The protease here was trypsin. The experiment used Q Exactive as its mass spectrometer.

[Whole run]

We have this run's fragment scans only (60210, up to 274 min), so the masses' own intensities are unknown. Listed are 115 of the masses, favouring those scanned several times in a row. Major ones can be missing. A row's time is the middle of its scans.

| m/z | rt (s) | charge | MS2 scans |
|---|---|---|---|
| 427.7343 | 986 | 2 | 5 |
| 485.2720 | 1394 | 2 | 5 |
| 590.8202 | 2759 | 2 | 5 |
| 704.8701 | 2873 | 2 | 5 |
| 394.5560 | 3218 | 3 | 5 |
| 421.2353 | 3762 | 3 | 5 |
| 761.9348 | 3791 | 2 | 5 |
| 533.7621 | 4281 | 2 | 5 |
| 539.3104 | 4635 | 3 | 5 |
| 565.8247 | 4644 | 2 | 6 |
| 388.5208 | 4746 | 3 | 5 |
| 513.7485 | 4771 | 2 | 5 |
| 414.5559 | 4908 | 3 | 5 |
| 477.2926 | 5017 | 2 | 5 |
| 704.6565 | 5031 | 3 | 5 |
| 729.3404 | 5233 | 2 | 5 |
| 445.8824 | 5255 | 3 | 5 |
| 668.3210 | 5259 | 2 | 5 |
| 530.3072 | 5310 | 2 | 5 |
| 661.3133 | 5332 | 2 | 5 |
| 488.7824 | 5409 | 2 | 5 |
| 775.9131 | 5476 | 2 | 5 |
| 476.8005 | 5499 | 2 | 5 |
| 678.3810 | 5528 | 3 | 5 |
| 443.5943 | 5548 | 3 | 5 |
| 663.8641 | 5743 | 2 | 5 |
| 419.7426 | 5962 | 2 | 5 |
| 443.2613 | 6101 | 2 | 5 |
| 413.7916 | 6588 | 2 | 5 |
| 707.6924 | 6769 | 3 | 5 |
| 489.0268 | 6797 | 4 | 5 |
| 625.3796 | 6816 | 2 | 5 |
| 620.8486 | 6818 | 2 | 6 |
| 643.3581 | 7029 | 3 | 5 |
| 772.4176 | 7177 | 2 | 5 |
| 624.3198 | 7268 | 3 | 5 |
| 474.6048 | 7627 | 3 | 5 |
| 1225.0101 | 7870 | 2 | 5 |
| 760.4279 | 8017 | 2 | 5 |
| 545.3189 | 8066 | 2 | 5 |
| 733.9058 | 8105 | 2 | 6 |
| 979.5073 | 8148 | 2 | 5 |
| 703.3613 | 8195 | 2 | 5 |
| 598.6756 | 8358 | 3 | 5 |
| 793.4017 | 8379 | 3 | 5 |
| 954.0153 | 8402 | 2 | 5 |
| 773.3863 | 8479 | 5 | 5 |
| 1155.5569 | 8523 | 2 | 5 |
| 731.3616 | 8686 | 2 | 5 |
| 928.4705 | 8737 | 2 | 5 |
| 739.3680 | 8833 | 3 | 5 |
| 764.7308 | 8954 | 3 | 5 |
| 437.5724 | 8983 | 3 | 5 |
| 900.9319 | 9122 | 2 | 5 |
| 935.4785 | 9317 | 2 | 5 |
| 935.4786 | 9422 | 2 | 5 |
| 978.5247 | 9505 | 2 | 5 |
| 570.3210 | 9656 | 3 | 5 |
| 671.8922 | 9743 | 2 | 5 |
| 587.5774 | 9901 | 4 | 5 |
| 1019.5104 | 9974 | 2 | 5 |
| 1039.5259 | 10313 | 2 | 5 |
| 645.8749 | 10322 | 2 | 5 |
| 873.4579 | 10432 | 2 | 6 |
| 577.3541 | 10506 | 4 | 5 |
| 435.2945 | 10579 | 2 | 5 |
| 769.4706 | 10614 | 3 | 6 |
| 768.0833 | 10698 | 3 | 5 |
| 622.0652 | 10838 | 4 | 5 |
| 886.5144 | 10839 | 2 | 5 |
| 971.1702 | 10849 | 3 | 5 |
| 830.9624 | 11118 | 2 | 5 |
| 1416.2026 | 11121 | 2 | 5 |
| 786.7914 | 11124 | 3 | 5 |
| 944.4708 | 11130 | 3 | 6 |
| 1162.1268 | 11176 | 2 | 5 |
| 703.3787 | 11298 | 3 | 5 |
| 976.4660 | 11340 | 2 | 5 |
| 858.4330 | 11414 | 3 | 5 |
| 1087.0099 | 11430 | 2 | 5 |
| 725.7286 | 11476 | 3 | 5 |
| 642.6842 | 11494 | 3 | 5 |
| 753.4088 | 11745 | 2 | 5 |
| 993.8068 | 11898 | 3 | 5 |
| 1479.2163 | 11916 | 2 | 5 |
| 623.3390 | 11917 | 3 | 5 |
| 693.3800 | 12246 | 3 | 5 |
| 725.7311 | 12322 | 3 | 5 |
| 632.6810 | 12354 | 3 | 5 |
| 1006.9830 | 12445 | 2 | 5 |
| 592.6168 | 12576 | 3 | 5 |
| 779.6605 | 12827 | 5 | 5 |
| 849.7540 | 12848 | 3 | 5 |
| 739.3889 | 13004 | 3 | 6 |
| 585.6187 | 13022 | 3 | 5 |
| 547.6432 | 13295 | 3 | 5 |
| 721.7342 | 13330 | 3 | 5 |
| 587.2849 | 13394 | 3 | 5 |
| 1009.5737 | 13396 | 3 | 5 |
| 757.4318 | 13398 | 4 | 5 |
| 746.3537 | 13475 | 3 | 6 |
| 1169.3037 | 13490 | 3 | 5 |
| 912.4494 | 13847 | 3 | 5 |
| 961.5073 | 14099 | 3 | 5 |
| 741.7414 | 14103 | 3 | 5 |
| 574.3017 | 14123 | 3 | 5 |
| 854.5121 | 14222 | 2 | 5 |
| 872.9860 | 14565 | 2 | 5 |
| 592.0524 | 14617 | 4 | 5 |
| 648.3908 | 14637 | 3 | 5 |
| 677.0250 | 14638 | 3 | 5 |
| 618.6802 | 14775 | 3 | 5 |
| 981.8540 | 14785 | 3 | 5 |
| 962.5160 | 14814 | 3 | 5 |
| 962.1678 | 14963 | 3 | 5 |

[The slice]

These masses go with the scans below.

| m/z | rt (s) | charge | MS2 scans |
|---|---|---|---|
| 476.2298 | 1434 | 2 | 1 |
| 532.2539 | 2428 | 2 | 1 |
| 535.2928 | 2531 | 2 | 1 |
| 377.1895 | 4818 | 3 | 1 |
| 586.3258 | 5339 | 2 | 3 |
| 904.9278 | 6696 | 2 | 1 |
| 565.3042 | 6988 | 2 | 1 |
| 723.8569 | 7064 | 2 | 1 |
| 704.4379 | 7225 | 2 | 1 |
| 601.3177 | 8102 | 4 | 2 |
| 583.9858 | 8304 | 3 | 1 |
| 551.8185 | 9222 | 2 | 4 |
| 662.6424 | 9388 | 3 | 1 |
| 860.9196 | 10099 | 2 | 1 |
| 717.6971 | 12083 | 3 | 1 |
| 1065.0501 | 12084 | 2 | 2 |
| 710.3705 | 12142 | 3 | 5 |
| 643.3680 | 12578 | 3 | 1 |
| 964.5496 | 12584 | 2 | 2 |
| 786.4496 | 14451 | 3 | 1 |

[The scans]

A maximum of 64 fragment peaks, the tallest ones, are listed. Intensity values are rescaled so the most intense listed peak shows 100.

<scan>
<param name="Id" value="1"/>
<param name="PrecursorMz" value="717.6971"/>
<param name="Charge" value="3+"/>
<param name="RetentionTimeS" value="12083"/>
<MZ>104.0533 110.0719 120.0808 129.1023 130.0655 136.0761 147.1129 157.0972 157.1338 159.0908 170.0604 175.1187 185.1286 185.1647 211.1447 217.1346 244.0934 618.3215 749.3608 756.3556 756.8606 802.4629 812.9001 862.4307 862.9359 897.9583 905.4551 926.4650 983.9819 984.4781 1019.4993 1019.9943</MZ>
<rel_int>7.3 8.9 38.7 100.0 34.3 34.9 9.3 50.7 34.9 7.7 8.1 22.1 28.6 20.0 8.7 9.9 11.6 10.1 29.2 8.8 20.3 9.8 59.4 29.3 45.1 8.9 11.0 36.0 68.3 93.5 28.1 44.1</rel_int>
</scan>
Ranked matches:
1. IADGAVLVVDAAEGVMVNTER with a sodium ion in place of a proton (+21.982 Da); the site is not settled (90%)
Peak assignments: 129.1023 internal GV-CO | 984.4781 y19++ isotope | 983.9819 y19++ | 812.9001 y15++ | 157.0972 internal GV | 862.9359 y16++ isotope | 1019.9943 y20++ isotope | 926.4650 y18++ | 157.1338 a2 | 862.4307 y16++ | 749.3608 y6 | 185.1286 b2 | 1019.4993 y20++ | 175.1187 y1 | 244.0934 internal ADG | 905.4551 y8 | 618.3215 y5 | 897.9583 y17++ | 756.3556 y14++ | 104.0533 immonium M

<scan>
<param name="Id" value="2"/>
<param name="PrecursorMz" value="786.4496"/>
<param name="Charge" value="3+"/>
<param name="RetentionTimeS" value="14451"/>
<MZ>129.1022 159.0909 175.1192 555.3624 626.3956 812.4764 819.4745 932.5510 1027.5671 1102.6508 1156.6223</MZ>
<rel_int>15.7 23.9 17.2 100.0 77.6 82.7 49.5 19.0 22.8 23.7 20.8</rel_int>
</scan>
Ranked matches:
1. NILDHLLLLGVESQWAPVALR (90%)
Peak assignments: 555.3624 y5 | 812.4764 y7 | 626.3956 y6 | 819.4745 b7 | 159.0909 immonium W | 1102.6508 b10 | 1027.5671 y9 | 1156.6223 y10 | 932.5510 b8 | 175.1192 y1

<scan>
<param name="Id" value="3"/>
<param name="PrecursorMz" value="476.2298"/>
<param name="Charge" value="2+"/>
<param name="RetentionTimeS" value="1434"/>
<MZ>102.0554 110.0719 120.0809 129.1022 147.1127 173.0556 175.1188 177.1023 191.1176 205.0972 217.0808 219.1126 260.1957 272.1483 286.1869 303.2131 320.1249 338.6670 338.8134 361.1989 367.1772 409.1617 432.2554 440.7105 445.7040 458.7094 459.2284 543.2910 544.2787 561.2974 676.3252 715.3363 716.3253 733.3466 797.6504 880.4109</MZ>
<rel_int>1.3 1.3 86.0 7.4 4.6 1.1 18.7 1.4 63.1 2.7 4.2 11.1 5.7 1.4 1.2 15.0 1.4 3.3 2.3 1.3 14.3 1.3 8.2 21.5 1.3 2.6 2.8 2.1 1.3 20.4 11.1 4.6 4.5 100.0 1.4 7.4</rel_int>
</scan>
Ranked matches:
1. AFGDEEKR (99%)
Peak assignments: 733.3466 y6 | 120.0809 immonium F | 191.1176 a2 | 440.7105 y7++ | 561.2974 y4 | 175.1188 y1 | 303.2131 y2 | 367.1772 y6++ | 219.1126 b2 | 676.3252 y5 | 432.2554 y3 | 880.4109 y7 | 715.3363 y6-H2O | 716.3253 y6-NH3 | 338.6670 y5++ | 205.0972 internal FG | 543.2910 y4-H2O | 320.1249 internal FGD | 272.1483 y4-H2O++ | 177.1023 internal FG-CO | 102.0554 immonium E | 286.1869 y2-NH3 | 173.0556 internal GD

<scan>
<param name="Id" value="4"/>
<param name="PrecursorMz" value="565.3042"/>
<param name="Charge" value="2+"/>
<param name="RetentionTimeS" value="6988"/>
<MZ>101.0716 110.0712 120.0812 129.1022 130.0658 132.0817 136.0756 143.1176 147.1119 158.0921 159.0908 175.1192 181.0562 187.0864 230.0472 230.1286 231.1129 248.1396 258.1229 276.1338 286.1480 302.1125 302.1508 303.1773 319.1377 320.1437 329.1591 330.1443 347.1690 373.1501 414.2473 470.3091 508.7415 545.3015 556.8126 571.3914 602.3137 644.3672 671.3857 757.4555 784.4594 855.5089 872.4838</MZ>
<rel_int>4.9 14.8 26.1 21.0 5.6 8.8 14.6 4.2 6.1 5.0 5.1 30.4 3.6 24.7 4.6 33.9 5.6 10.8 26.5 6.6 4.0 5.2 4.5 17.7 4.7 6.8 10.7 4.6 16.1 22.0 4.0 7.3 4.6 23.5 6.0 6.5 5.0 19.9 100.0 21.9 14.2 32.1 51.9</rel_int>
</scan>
Ranked matches:
1. AWDLVIEQR (50%)
2. AWDLVLEQR (50%)
Leucine and isoleucine cannot be told apart here.
Peak assignments, assuming the first: 872.4838 y7 | 230.1286 a2 | 175.1192 y1 | 258.1229 b2 | 545.3015 y4 | 373.1501 b3 | 757.4555 y6 | 644.3672 y5 | 303.1773 y2 | 159.0908 immonium W | 158.0921 y1-NH3 | 101.0716 immonium Q | 286.1480 y2-NH3

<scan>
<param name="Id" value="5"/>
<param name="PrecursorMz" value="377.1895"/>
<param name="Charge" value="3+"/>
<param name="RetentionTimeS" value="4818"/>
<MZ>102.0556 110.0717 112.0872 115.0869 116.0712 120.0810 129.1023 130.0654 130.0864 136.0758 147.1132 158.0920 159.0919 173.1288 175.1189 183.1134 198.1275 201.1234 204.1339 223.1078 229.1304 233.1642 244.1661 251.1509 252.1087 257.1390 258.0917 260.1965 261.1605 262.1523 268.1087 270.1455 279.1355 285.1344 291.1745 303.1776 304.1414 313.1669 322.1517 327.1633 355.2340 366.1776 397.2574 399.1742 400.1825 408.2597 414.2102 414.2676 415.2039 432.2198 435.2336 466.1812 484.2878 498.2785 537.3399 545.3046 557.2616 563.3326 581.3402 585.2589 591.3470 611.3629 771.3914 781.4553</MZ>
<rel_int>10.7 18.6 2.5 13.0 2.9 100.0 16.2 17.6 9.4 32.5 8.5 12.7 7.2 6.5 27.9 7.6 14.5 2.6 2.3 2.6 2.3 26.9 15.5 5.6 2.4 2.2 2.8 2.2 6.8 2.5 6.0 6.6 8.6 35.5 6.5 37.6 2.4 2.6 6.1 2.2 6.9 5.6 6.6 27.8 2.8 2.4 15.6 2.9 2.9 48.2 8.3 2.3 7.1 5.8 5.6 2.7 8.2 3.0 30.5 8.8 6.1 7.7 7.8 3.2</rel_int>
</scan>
Ranked matches:
1. FHNWLEGAR (99%)
Peak assignments: 120.0810 immonium F | 432.2198 y4 | 303.1776 y3 | 285.1344 b2 | 175.1189 y1 | 399.1742 b3 | 110.0717 immonium H | 414.2102 y4-H2O | 158.0920 y1-NH3 | 102.0556 immonium E | 585.2589 b4 | 557.2616 a4 | 159.0919 immonium W | 545.3046 y5 | 112.0872 immonium R-NH3 | 252.1087 internal HN | 229.1304 y2-NH3 | 257.1390 a2

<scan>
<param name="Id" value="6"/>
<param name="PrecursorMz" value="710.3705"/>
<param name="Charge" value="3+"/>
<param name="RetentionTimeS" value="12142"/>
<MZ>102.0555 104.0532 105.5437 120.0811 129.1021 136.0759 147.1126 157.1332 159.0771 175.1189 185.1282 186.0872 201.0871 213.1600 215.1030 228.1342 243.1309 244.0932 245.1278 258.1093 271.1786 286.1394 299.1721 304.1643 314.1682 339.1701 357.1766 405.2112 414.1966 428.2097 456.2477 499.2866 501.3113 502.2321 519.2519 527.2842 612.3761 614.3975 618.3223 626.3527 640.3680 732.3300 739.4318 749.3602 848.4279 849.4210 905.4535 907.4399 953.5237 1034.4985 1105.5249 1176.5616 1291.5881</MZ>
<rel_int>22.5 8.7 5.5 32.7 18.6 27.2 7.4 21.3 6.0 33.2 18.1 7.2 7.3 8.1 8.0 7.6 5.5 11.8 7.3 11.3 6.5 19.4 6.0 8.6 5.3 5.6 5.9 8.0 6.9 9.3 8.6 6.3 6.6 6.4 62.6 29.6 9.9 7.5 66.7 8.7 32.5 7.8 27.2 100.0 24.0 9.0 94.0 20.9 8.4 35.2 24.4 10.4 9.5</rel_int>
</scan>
Relative to scan 1, this peptide measures about 21.98 Da lighter. Shared peaks include that scan's b2, y1, y5, y6 and y8.
Ranked matches:
1. IADGAVLVVDAAEGVMVNTER (99%)
Peak assignments: 749.3602 y6 | 905.4535 y8 | 618.3223 y5 | 519.2519 y4 | 1034.4985 y9 | 175.1189 y1 | 640.3680 b7 | 527.2842 b6 | 739.4318 b8 | 1105.5249 y10 | 848.4279 y7 | 102.0555 immonium E | 157.1332 a2 | 286.1394 internal VDA | 185.1282 b2 | 244.0932 internal ADG | 258.1093 internal DAA | 1176.5616 y11 | 1291.5881 y12 | 428.2097 b5 | 104.0532 immonium M | 304.1643 y2 | 953.5237 b10 | 213.1600 internal VL | 215.1030 internal VD | 405.2112 y3 | 732.3300 y6-NH3 | 228.1342 internal GAV | 201.0871 internal AE | 502.2321 y4-NH3 | 499.2866 a6 | 357.1766 b4 | 339.1701 b4-H2O | 314.1682 internal VVD

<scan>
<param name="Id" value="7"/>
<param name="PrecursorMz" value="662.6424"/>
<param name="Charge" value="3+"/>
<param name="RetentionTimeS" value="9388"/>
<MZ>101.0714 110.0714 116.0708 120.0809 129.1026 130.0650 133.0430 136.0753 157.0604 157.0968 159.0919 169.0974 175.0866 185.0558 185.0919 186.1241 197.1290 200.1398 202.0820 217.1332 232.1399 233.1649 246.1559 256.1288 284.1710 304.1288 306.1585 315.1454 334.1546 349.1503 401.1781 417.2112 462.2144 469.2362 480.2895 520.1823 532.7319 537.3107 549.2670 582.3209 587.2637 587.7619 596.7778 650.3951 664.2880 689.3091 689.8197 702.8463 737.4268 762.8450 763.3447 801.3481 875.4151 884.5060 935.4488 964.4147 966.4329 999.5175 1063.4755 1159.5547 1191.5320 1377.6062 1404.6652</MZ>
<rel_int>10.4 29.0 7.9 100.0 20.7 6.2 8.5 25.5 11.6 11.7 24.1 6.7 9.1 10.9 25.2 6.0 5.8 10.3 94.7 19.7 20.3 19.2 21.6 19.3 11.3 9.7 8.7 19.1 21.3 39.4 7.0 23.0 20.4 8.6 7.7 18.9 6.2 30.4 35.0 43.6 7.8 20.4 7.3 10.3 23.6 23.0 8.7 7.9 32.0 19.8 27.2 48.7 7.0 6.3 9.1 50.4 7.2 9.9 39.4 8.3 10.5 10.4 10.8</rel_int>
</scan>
Ranked matches:
1. SNFIFWQVYHDTSEGR (99%)
Peak assignments: 120.0809 immonium F | 202.0820 b2 | 964.4147 y8 | 801.3481 y7 | 1063.4755 y9 | 349.1503 b3 | 549.2670 y5 | 110.0714 immonium H | 763.3447 y12++ isotope | 136.0753 immonium Y | 159.0919 immonium W | 664.2880 y6 | 689.3091 y11++ | 334.1546 internal FW | 587.7619 y10-NH3++ | 462.2144 internal FWQ | 232.1399 y2 | 762.8450 y12++ | 315.1454 internal WQ | 185.0558 b2-NH3 | 1191.5320 y10 | 101.0714 immonium Q | 1377.6062 y11 | 306.1585 internal FW-CO | 587.2637 y10-H2O++ | 401.1781 y7++
Probable co-eluting peptide: SPAVNIPFC[+57.0215]DFSIGPVHK [z=3] - 185.0919 b2 | 256.1288 b3 | 284.1710 y2 | 469.2362 b5 | 480.2895 y4 | 537.3107 y5 | 582.3209 b6 | 650.3951 y6 | 737.4268 y7 | 999.5175 y9 | 1159.5547 y10

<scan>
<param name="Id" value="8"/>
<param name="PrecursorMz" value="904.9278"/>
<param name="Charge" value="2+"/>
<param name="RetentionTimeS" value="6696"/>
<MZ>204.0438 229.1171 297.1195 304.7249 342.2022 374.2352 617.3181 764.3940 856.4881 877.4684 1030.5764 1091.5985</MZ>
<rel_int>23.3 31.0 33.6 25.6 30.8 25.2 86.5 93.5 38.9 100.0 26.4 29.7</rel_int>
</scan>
Ranked matches:
1. EANDQC[+57.0215]TLLFNEVQK (90%)
Peak assignments: 877.4684 y7 | 617.3181 y5 | 297.1195 b3-H2O | 229.1171 internal EV | 1091.5985 y9 | 374.2352 y3

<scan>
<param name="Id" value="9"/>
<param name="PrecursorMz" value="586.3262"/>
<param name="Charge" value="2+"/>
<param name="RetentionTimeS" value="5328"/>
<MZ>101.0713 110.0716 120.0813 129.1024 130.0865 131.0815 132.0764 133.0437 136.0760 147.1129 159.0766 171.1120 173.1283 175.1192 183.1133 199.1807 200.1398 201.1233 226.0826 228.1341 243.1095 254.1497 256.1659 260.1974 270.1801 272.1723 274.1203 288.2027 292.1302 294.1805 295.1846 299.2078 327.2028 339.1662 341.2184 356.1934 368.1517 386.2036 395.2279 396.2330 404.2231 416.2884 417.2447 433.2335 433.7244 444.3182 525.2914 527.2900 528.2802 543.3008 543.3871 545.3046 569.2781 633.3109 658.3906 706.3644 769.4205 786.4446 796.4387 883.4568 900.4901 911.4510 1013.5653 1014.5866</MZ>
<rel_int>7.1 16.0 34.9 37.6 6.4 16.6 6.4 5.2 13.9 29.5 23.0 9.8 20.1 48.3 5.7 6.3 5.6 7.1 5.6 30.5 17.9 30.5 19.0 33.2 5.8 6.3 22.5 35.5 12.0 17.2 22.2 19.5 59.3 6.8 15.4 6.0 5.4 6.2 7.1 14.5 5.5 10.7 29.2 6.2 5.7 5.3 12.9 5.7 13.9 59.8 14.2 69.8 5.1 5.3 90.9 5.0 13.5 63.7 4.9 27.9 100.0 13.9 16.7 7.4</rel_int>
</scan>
Ranked matches:
1. AATAAGALGAELR (98%)
Peak assignments: 658.3906 y6 | 545.3046 y5 | 786.4446 y8 | 175.1192 y1 | 288.2027 y2 | 417.2447 y3 | 528.2802 y5-NH3 | 769.4205 y8-NH3 | 386.2036 b5 | 527.2900 y5-H2O

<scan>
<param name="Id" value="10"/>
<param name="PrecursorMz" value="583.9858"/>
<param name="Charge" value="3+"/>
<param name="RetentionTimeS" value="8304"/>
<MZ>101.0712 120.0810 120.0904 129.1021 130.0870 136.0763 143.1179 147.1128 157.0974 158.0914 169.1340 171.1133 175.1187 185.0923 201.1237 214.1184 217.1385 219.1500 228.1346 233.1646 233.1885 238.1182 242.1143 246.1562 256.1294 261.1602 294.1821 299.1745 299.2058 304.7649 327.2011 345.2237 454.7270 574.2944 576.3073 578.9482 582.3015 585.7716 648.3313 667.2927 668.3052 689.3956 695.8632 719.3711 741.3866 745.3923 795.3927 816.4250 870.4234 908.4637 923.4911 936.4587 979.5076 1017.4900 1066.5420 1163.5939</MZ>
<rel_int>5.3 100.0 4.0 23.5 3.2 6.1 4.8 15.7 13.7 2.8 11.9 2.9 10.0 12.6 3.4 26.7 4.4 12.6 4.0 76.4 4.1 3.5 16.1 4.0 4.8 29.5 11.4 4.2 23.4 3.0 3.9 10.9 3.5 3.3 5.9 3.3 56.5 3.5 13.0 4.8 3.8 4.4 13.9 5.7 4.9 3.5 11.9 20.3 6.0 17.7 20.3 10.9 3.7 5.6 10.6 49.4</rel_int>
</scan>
Ranked matches:
1. IFVGGLPSALKEDEFK (99%)
Peak assignments: 120.0810 immonium F | 233.1646 a2 | 582.3015 y10++ | 1163.5939 y10 | 261.1602 b2 | 214.1184 internal VGG | 129.1021 y1-H2O | 908.4637 y7 | 147.1128 y1 | 695.8632 y13++ | 157.0974 internal VG | 185.0923 internal PS | 795.3927 y6 | 294.1821 y2 | 1066.5420 y9 | 143.1179 internal GL-CO | 256.1294 internal PSA | 667.2927 y5 | 228.1346 internal GGL | 327.2011 internal VGGL | 979.5076 y8 | 238.1182 internal PSA-H2O | 745.3923 y14++ | 130.0870 y1-NH3 | 171.1133 internal GL

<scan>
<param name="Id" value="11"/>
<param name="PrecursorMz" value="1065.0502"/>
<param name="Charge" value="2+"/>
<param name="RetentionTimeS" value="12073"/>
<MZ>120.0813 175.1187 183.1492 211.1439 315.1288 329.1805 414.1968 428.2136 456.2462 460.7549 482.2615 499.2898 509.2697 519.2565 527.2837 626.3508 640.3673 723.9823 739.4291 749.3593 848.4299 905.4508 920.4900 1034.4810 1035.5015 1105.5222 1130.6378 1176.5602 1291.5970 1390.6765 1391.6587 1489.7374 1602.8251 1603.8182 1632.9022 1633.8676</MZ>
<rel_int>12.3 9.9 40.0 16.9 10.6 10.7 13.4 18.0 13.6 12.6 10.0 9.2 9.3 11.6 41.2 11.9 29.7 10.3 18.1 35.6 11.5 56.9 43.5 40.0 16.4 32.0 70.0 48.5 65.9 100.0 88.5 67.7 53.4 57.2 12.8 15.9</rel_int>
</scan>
The same neutral mass as scan 6, at another charge. Recurring here: that scan's y4, y6, y7, y8, y9, y10, y11 and y12.
Ranked matches:
1. IADGAVLVVDAAEGVMVNTER (99%)
Peak assignments: 1390.6765 y13 | 1489.7374 y14 | 1291.5970 y12 | 1603.8182 y15 isotope | 905.4508 y8 | 1602.8251 y15 | 1176.5602 y11 | 527.2837 b6 | 1034.4810 y9 | 749.3593 y6 | 1105.5222 y10 | 640.3673 b7 | 739.4291 b8 | 428.2136 b5 | 519.2565 y4 | 848.4299 y7 | 315.1288 internal ADGA | 175.1187 y1 | 509.2697 b6-H2O | 499.2898 a6

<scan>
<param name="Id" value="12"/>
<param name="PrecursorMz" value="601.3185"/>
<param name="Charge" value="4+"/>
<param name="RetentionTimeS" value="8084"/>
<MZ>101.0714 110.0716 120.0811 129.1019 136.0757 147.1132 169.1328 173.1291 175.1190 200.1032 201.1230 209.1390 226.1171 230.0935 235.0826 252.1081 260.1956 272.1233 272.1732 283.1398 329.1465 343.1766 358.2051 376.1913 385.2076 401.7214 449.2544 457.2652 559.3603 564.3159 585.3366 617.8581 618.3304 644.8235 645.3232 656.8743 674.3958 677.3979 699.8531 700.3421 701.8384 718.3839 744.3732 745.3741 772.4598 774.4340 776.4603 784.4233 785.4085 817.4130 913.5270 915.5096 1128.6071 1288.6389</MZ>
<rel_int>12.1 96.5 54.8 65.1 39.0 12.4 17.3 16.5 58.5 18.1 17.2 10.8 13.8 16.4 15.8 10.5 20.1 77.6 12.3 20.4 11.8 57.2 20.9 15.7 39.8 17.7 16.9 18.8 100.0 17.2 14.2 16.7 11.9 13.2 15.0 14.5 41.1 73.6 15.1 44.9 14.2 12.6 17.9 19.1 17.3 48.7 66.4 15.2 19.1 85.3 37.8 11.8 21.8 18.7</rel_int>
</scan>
Ranked matches:
1. NHRPPLSLAQC[+57.0215]SGAHVLEFLR (99%)
Peak assignments: 110.0716 immonium H | 677.3979 y5 | 776.4603 y6 | 175.1190 y1 | 120.0811 immonium F | 700.3421 y12-NH3++ | 913.5270 y7 | 1128.6071 y10 | 358.2051 b6++ | 745.3741 b14++ | 785.4085 b7-NH3 | 457.2652 y7++ | 1288.6389 y11 | 200.1032 internal AQ | 744.3732 y13++ | 401.7214 b7++ | 564.3159 y4 | 201.1230 internal LS | 449.2544 b8-H2O++ | 173.1291 internal LS-CO | 235.0826 b2-NH3 | 784.4233 b7-H2O | 699.8531 y12-H2O++ | 645.3232 y11++ isotope | 644.8235 y11++ | 101.0714 immonium Q | 915.5096 b8 | 252.1081 b2

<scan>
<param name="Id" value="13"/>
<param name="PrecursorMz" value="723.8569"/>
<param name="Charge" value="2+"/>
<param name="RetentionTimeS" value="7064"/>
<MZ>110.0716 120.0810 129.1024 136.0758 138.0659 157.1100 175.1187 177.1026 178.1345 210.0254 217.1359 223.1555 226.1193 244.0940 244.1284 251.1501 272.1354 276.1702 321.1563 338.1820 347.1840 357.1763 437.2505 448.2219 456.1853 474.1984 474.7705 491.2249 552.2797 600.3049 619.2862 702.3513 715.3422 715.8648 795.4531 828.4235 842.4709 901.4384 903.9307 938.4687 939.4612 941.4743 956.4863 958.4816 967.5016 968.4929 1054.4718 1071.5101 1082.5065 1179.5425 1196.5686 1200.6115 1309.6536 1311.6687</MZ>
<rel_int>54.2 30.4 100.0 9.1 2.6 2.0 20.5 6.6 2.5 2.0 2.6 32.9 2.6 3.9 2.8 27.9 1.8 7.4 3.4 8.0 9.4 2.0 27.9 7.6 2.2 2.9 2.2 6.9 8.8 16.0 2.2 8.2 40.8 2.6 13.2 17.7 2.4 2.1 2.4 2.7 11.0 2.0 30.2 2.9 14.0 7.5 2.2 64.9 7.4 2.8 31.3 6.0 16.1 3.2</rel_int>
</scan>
Ranked matches:
1. [+43.0058]-GFKDQIYDVYR (90%)
Peak assignments: 1071.5101 y8 | 715.3422 y5 | 120.0810 immonium F | 956.4863 y7 | 437.2505 y3 | 175.1187 y1 | 828.4235 y6 | 600.3049 y9++ | 939.4612 y7-NH3 | 136.0758 immonium Y | 552.2797 y4 | 338.1820 y2 | 448.2219 b7++ | 276.1702 internal FK | 491.2249 b4 | 244.0940 internal DQ | 321.1563 y2-NH3 | 474.1984 b4-NH3 | 244.1284 internal KD | 938.4687 y7-H2O | 619.2862 b5 | 1054.4718 y8-NH3 | 357.1763 internal DQI | 157.1100 y1-H2O

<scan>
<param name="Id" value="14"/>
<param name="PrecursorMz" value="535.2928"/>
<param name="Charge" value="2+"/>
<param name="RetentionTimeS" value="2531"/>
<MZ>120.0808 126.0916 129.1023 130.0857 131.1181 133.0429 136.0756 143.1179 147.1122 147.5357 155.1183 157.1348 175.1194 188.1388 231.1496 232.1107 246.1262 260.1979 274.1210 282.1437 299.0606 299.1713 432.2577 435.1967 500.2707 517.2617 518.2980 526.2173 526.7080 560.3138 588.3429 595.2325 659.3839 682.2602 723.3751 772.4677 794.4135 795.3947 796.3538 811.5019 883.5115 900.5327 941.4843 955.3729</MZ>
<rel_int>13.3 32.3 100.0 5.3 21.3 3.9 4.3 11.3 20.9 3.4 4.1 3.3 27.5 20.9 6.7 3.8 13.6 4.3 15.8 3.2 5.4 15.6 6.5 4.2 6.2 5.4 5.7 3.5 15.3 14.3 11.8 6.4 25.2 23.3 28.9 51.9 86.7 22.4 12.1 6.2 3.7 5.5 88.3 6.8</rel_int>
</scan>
Ranked matches:
1. KFAYQTGVR (99%)
Peak assignments: 941.4843 y8 | 794.4135 y7 | 723.3751 y6 | 175.1194 y1 | 560.3138 y5 | 120.0808 immonium F | 432.2577 y4 | 136.0756 immonium Y

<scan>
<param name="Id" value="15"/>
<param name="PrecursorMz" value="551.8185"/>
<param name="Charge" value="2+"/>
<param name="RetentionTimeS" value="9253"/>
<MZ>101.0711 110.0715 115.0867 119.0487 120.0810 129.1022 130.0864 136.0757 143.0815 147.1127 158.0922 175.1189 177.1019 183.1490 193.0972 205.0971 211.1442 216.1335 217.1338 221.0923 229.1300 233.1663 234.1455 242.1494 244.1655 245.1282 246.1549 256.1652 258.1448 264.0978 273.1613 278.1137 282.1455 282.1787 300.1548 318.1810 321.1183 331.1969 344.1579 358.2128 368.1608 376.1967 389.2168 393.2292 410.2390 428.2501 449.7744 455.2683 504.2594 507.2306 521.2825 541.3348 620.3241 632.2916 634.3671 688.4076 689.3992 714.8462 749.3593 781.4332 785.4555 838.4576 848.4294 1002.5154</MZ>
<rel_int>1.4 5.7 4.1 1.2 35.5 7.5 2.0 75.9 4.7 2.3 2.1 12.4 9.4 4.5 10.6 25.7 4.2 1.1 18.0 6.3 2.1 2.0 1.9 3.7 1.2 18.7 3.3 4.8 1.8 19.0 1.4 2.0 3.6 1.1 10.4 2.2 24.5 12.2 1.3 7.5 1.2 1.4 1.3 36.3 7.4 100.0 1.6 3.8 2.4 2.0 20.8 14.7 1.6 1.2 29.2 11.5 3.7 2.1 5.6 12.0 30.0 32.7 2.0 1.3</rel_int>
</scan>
Ranked matches:
1. FGLPFLPPSK (99%)
Peak assignments: 428.2501 y4 | 393.2292 y7++ | 120.0810 immonium F | 785.4555 y7 | 205.0971 b2 | 245.1282 internal PF | 217.1338 internal PF-CO | 541.3348 y5 | 331.1969 y3 | 688.4076 y6 | 177.1019 a2 | 358.2128 internal LPF | 129.1022 y1-H2O | 410.2390 y4-H2O | 183.1490 internal LP-CO | 211.1442 internal LP | 455.2683 internal PFLP | 282.1455 internal PPS | 147.1127 y1 | 318.1810 b3 | 130.0864 y1-NH3 | 234.1455 y2 | 449.7744 y8++ | 216.1335 y2-H2O

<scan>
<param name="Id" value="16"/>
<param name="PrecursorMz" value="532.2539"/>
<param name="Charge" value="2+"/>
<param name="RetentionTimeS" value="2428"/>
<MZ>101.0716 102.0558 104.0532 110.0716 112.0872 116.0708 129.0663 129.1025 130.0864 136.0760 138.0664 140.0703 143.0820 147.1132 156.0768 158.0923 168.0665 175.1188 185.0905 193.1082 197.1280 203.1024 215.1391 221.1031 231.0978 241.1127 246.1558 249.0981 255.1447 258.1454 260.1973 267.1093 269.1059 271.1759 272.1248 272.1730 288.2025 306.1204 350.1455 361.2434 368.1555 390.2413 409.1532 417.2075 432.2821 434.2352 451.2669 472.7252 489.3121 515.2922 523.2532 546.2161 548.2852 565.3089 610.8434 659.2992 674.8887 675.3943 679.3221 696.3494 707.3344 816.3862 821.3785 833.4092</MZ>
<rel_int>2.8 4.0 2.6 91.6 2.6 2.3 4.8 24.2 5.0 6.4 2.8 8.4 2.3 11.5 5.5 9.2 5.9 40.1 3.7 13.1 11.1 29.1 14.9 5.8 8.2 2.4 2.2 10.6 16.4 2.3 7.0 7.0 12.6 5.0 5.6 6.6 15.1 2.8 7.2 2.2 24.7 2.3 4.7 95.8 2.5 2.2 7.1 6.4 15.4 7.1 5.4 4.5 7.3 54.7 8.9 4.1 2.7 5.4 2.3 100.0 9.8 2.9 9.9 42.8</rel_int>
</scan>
Ranked matches:
1. TEHMNYLR (99%)
Peak assignments: 696.3494 y5 | 417.2075 y6++ | 110.0716 immonium H | 565.3089 y4 | 833.4092 y6 | 175.1188 y1 | 203.1024 a2 | 368.1555 b3 | 288.2025 y2 | 269.1059 internal HM | 249.0981 internal EH-H2O | 158.0923 y1-NH3 | 231.0978 b2 | 548.2852 y4-NH3 | 350.1455 b3-H2O | 451.2669 y3 | 267.1093 internal EH | 136.0760 immonium Y | 472.7252 y7-H2O++ | 271.1759 y2-NH3 | 409.1532 internal MNY | 546.2161 internal HMNY | 102.0558 immonium E | 816.3862 y6-NH3 | 104.0532 immonium M | 112.0872 immonium R-NH3 | 241.1127 internal HM-CO | 679.3221 y5-NH3 | 434.2352 y3-NH3

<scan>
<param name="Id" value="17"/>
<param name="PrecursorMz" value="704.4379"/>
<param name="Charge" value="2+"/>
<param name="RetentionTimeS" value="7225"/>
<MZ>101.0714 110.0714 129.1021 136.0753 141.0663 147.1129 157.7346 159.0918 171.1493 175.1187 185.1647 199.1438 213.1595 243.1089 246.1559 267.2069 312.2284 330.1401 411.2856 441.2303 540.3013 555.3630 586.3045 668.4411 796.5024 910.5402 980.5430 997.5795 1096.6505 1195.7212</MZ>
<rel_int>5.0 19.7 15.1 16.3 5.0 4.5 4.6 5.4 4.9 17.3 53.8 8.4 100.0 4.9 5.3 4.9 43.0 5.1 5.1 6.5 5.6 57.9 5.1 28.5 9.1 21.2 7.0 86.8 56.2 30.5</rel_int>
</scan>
Ranked matches: unassigned

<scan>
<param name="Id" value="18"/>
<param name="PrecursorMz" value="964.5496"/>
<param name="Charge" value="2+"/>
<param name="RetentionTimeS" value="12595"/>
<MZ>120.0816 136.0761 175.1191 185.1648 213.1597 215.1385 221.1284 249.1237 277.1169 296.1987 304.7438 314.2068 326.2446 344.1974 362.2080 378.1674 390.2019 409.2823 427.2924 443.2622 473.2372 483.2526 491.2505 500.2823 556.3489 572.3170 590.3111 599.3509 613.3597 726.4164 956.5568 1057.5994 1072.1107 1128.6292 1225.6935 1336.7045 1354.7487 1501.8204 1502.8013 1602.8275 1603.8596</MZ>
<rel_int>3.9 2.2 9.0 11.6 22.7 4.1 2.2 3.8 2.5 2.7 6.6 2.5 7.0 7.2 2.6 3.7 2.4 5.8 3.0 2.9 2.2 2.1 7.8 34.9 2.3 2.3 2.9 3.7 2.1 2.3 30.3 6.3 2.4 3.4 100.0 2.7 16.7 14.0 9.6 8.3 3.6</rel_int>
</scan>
Ranked matches:
1. LVLTFEPATPFLVPLDR (99%)
Peak assignments: 1225.6935 y11 | 500.2823 y4 | 956.5568 y8 | 213.1597 b2 | 1354.7487 y12 | 1501.8204 y13 | 185.1648 a2 | 175.1191 y1 | 491.2505 internal LTFE | 344.1974 internal LTF-H2O | 326.2446 b3 | 1057.5994 y9 | 409.2823 b4-H2O | 215.1385 internal LT | 120.0816 immonium F | 249.1237 internal TF | 599.3509 y5 | 378.1674 internal TFE | 1128.6292 y10 | 427.2924 b4 | 296.1987 internal VLT-H2O | 362.2080 internal LTF | 314.2068 internal VLT | 277.1169 internal FE | 556.3489 b5-H2O | 221.1284 internal TF-CO | 613.3597 y11++ | 483.2526 y4-NH3

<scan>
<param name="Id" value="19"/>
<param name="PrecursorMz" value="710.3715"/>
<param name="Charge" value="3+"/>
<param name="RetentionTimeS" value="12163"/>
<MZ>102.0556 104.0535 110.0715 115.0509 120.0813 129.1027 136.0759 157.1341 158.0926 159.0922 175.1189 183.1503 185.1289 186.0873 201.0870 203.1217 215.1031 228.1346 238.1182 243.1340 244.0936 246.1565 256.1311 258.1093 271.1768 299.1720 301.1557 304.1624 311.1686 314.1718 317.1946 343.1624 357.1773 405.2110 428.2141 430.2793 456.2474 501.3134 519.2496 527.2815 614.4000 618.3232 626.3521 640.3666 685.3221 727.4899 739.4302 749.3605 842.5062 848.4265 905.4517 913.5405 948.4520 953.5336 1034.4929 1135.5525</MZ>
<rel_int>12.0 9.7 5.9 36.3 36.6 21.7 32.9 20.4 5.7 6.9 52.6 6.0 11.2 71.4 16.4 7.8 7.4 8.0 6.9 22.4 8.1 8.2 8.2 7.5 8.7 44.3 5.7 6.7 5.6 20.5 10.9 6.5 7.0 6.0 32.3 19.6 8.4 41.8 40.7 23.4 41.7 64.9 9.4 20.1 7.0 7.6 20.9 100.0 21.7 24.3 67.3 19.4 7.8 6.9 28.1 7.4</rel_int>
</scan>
The same precursor as scan 6 and at about the same time. The peaks in common include that scan's y2, y3, y4, y5, y6, y7, y8 and y9.
Ranked matches:
1. IADGAVLVVDAAEGVMVNTER (99%)
Peak assignments: 749.3605 y6 | 905.4517 y8 | 618.3232 y5 | 175.1189 y1 | 519.2496 y4 | 428.2141 b5 | 1034.4929 y9 | 848.4265 y7 | 527.2815 b6 | 739.4302 b8 | 314.1718 internal VVD | 157.1341 a2 | 640.3666 b7 | 201.0870 internal AE | 102.0556 immonium E | 185.1289 b2 | 104.0535 immonium M | 244.0936 internal ADG | 228.1346 internal GAV | 258.1093 internal DAA | 215.1031 internal VD | 357.1773 b4 | 953.5336 b10 | 304.1624 y2 | 343.1624 internal DGAV | 405.2110 y3 | 301.1557 y5-NH3++ | 158.0926 y1-NH3

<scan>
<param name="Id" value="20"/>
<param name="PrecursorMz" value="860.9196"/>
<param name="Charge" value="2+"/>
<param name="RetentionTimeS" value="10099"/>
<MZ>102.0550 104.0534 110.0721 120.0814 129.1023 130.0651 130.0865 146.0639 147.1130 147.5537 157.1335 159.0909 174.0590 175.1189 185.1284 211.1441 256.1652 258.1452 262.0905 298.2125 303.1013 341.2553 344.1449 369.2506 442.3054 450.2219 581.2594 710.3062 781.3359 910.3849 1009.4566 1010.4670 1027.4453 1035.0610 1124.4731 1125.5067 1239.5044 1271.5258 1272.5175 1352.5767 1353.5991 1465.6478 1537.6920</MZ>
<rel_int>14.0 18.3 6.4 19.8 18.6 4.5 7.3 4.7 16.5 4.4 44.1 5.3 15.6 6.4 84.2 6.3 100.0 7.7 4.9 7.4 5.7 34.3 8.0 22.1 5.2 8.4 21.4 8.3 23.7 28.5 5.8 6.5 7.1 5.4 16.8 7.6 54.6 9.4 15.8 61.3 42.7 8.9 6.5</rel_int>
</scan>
Ranked matches:
1. LAAILDDVEAEMSSEK (99%)
Peak assignments: 256.1652 b3 | 185.1284 b2 | 1352.5767 y12 | 1239.5044 y11 | 157.1335 a2 | 341.2553 a4 | 910.3849 y8 | 781.3359 y7 | 369.2506 b4 | 581.2594 y5 | 129.1023 y1-H2O | 104.0534 immonium M | 1124.4731 y10 | 147.1130 y1 | 102.0550 immonium E | 1465.6478 y13 | 450.2219 y4 | 710.3062 y6 | 344.1449 internal LDD | 258.1452 y2-H2O | 298.2125 internal AIL | 130.0865 y1-NH3 | 1010.4670 y9 isotope | 1009.4566 y9

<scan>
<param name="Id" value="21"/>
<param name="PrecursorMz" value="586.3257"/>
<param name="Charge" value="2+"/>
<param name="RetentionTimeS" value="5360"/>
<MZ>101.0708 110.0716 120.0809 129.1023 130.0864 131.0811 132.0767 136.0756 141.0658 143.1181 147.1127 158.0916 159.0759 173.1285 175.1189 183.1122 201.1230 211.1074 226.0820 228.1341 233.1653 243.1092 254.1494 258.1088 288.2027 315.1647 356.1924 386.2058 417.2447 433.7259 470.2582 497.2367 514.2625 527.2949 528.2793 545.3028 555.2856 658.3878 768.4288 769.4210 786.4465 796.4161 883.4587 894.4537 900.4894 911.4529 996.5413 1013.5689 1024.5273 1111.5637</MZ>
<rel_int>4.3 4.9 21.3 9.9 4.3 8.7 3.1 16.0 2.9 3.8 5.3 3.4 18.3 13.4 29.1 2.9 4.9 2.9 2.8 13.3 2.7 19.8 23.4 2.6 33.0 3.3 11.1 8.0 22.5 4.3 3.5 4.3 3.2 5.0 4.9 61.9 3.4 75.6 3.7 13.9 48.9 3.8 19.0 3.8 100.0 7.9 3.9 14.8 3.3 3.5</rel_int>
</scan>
Same precursor as scan 9. Shared peaks include scan 9's b5, y1, y2, y3, y5, y6 and y8.
Ranked matches:
1. AATAAGALGAELR (99%)
Peak assignments: 658.3878 y6 | 545.3028 y5 | 786.4465 y8 | 288.2027 y2 | 175.1189 y1 | 417.2447 y3 | 769.4210 y8-NH3 | 386.2058 b5 | 527.2949 y5-H2O | 528.2793 y5-NH3 | 768.4288 y8-H2O | 158.0916 y1-NH3 | 315.1647 b4 | 514.2625 b7 | 258.1088 internal GAE

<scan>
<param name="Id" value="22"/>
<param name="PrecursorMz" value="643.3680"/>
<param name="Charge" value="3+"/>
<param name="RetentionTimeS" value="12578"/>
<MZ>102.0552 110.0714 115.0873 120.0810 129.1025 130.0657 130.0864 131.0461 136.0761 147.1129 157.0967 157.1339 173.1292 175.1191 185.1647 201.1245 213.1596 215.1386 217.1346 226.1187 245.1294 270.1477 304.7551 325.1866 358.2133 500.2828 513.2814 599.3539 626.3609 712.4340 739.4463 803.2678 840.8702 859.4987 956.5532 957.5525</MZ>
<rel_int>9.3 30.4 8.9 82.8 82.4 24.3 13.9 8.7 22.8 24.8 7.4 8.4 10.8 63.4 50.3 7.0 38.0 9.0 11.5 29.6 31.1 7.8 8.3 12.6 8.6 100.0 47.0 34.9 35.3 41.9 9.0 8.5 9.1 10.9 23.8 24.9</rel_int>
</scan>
The same neutral mass as scan 18, in a different charge state and at about the same time. The peaks in common include that scan's b2, y1, y4, y5 and y8.
Ranked matches:
1. LVLTFEPATPFLVPLDR (90%)
Peak assignments: 500.2828 y4 | 120.0810 immonium F | 175.1191 y1 | 185.1647 a2 | 712.4340 y6 | 213.1596 b2 | 599.3539 y5 | 245.1294 internal PF | 957.5525 y8 isotope | 956.5532 y8 | 217.1346 internal PF-CO | 859.4987 y7 | 102.0552 immonium E | 215.1386 internal LT | 358.2133 internal PFL

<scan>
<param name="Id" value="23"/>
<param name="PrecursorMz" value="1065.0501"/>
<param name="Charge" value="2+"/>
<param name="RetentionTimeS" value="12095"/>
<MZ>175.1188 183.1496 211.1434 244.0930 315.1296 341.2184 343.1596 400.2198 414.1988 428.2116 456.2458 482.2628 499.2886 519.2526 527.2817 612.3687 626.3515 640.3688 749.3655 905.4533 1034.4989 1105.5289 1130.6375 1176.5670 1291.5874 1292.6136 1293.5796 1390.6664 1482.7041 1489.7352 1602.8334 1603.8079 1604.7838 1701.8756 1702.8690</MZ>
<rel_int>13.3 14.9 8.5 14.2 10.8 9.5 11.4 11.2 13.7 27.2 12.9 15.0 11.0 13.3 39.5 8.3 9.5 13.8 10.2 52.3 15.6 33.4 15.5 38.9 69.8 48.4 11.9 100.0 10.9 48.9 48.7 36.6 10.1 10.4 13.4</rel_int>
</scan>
The same precursor as scan 11 and at about the same time. Shared peaks include that scan's y8, y9, y10, y11, y12, y13, y14 and y15.
Ranked matches:
1. IADGAVLVVDAAEGVMVNTER (99%)
Peak assignments: 1390.6664 y13 | 1291.5874 y12 | 905.4533 y8 | 1489.7352 y14 | 1602.8334 y15 | 527.2817 b6 | 1176.5670 y11 | 1105.5289 y10 | 428.2116 b5 | 1034.4989 y9 | 244.0930 internal ADG | 640.3688 b7 | 1702.8690 y16 isotope | 175.1188 y1 | 519.2526 y4 | 343.1596 internal DGAV | 400.2198 a5 | 499.2886 a6 | 315.1296 internal ADGA | 1701.8756 y16 | 749.3655 y6 | 341.2184 internal GAVL | 612.3687 a7

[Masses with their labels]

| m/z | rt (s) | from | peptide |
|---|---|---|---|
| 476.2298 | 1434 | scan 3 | AFGDEEKR |
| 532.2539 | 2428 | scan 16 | TEHMNYLR |
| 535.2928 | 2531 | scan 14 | KFAYQTGVR |
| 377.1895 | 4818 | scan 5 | FHNWLEGAR |
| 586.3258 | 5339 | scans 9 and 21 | AATAAGALGAELR |
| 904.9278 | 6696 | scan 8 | EANDQC[+57.0215]TLLFNEVQK |
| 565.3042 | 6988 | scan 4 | AWDLVIEQR (I or L uncertain) |
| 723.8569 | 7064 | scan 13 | [+43.0058]-GFKDQIYDVYR |
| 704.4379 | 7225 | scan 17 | unlabelled |
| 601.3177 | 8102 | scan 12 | NHRPPLSLAQC[+57.0215]SGAHVLEFLR |
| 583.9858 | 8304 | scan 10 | IFVGGLPSALKEDEFK |
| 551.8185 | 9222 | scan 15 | FGLPFLPPSK |
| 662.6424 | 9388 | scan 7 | SNFIFWQVYHDTSEGR |
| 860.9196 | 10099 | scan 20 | LAAILDDVEAEMSSEK |
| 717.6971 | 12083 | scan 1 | IADGAVLVVDAAEGVMVNTER plus a sodium ion in place of a proton (+21.982 Da), site not determined |
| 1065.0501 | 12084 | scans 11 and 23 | IADGAVLVVDAAEGVMVNTER |
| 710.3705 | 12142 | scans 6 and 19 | IADGAVLVVDAAEGVMVNTER |
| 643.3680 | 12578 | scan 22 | LVLTFEPATPFLVPLDR |
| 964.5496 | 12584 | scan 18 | LVLTFEPATPFLVPLDR |
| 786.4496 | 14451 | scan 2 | NILDHLLLLGVESQWAPVALR |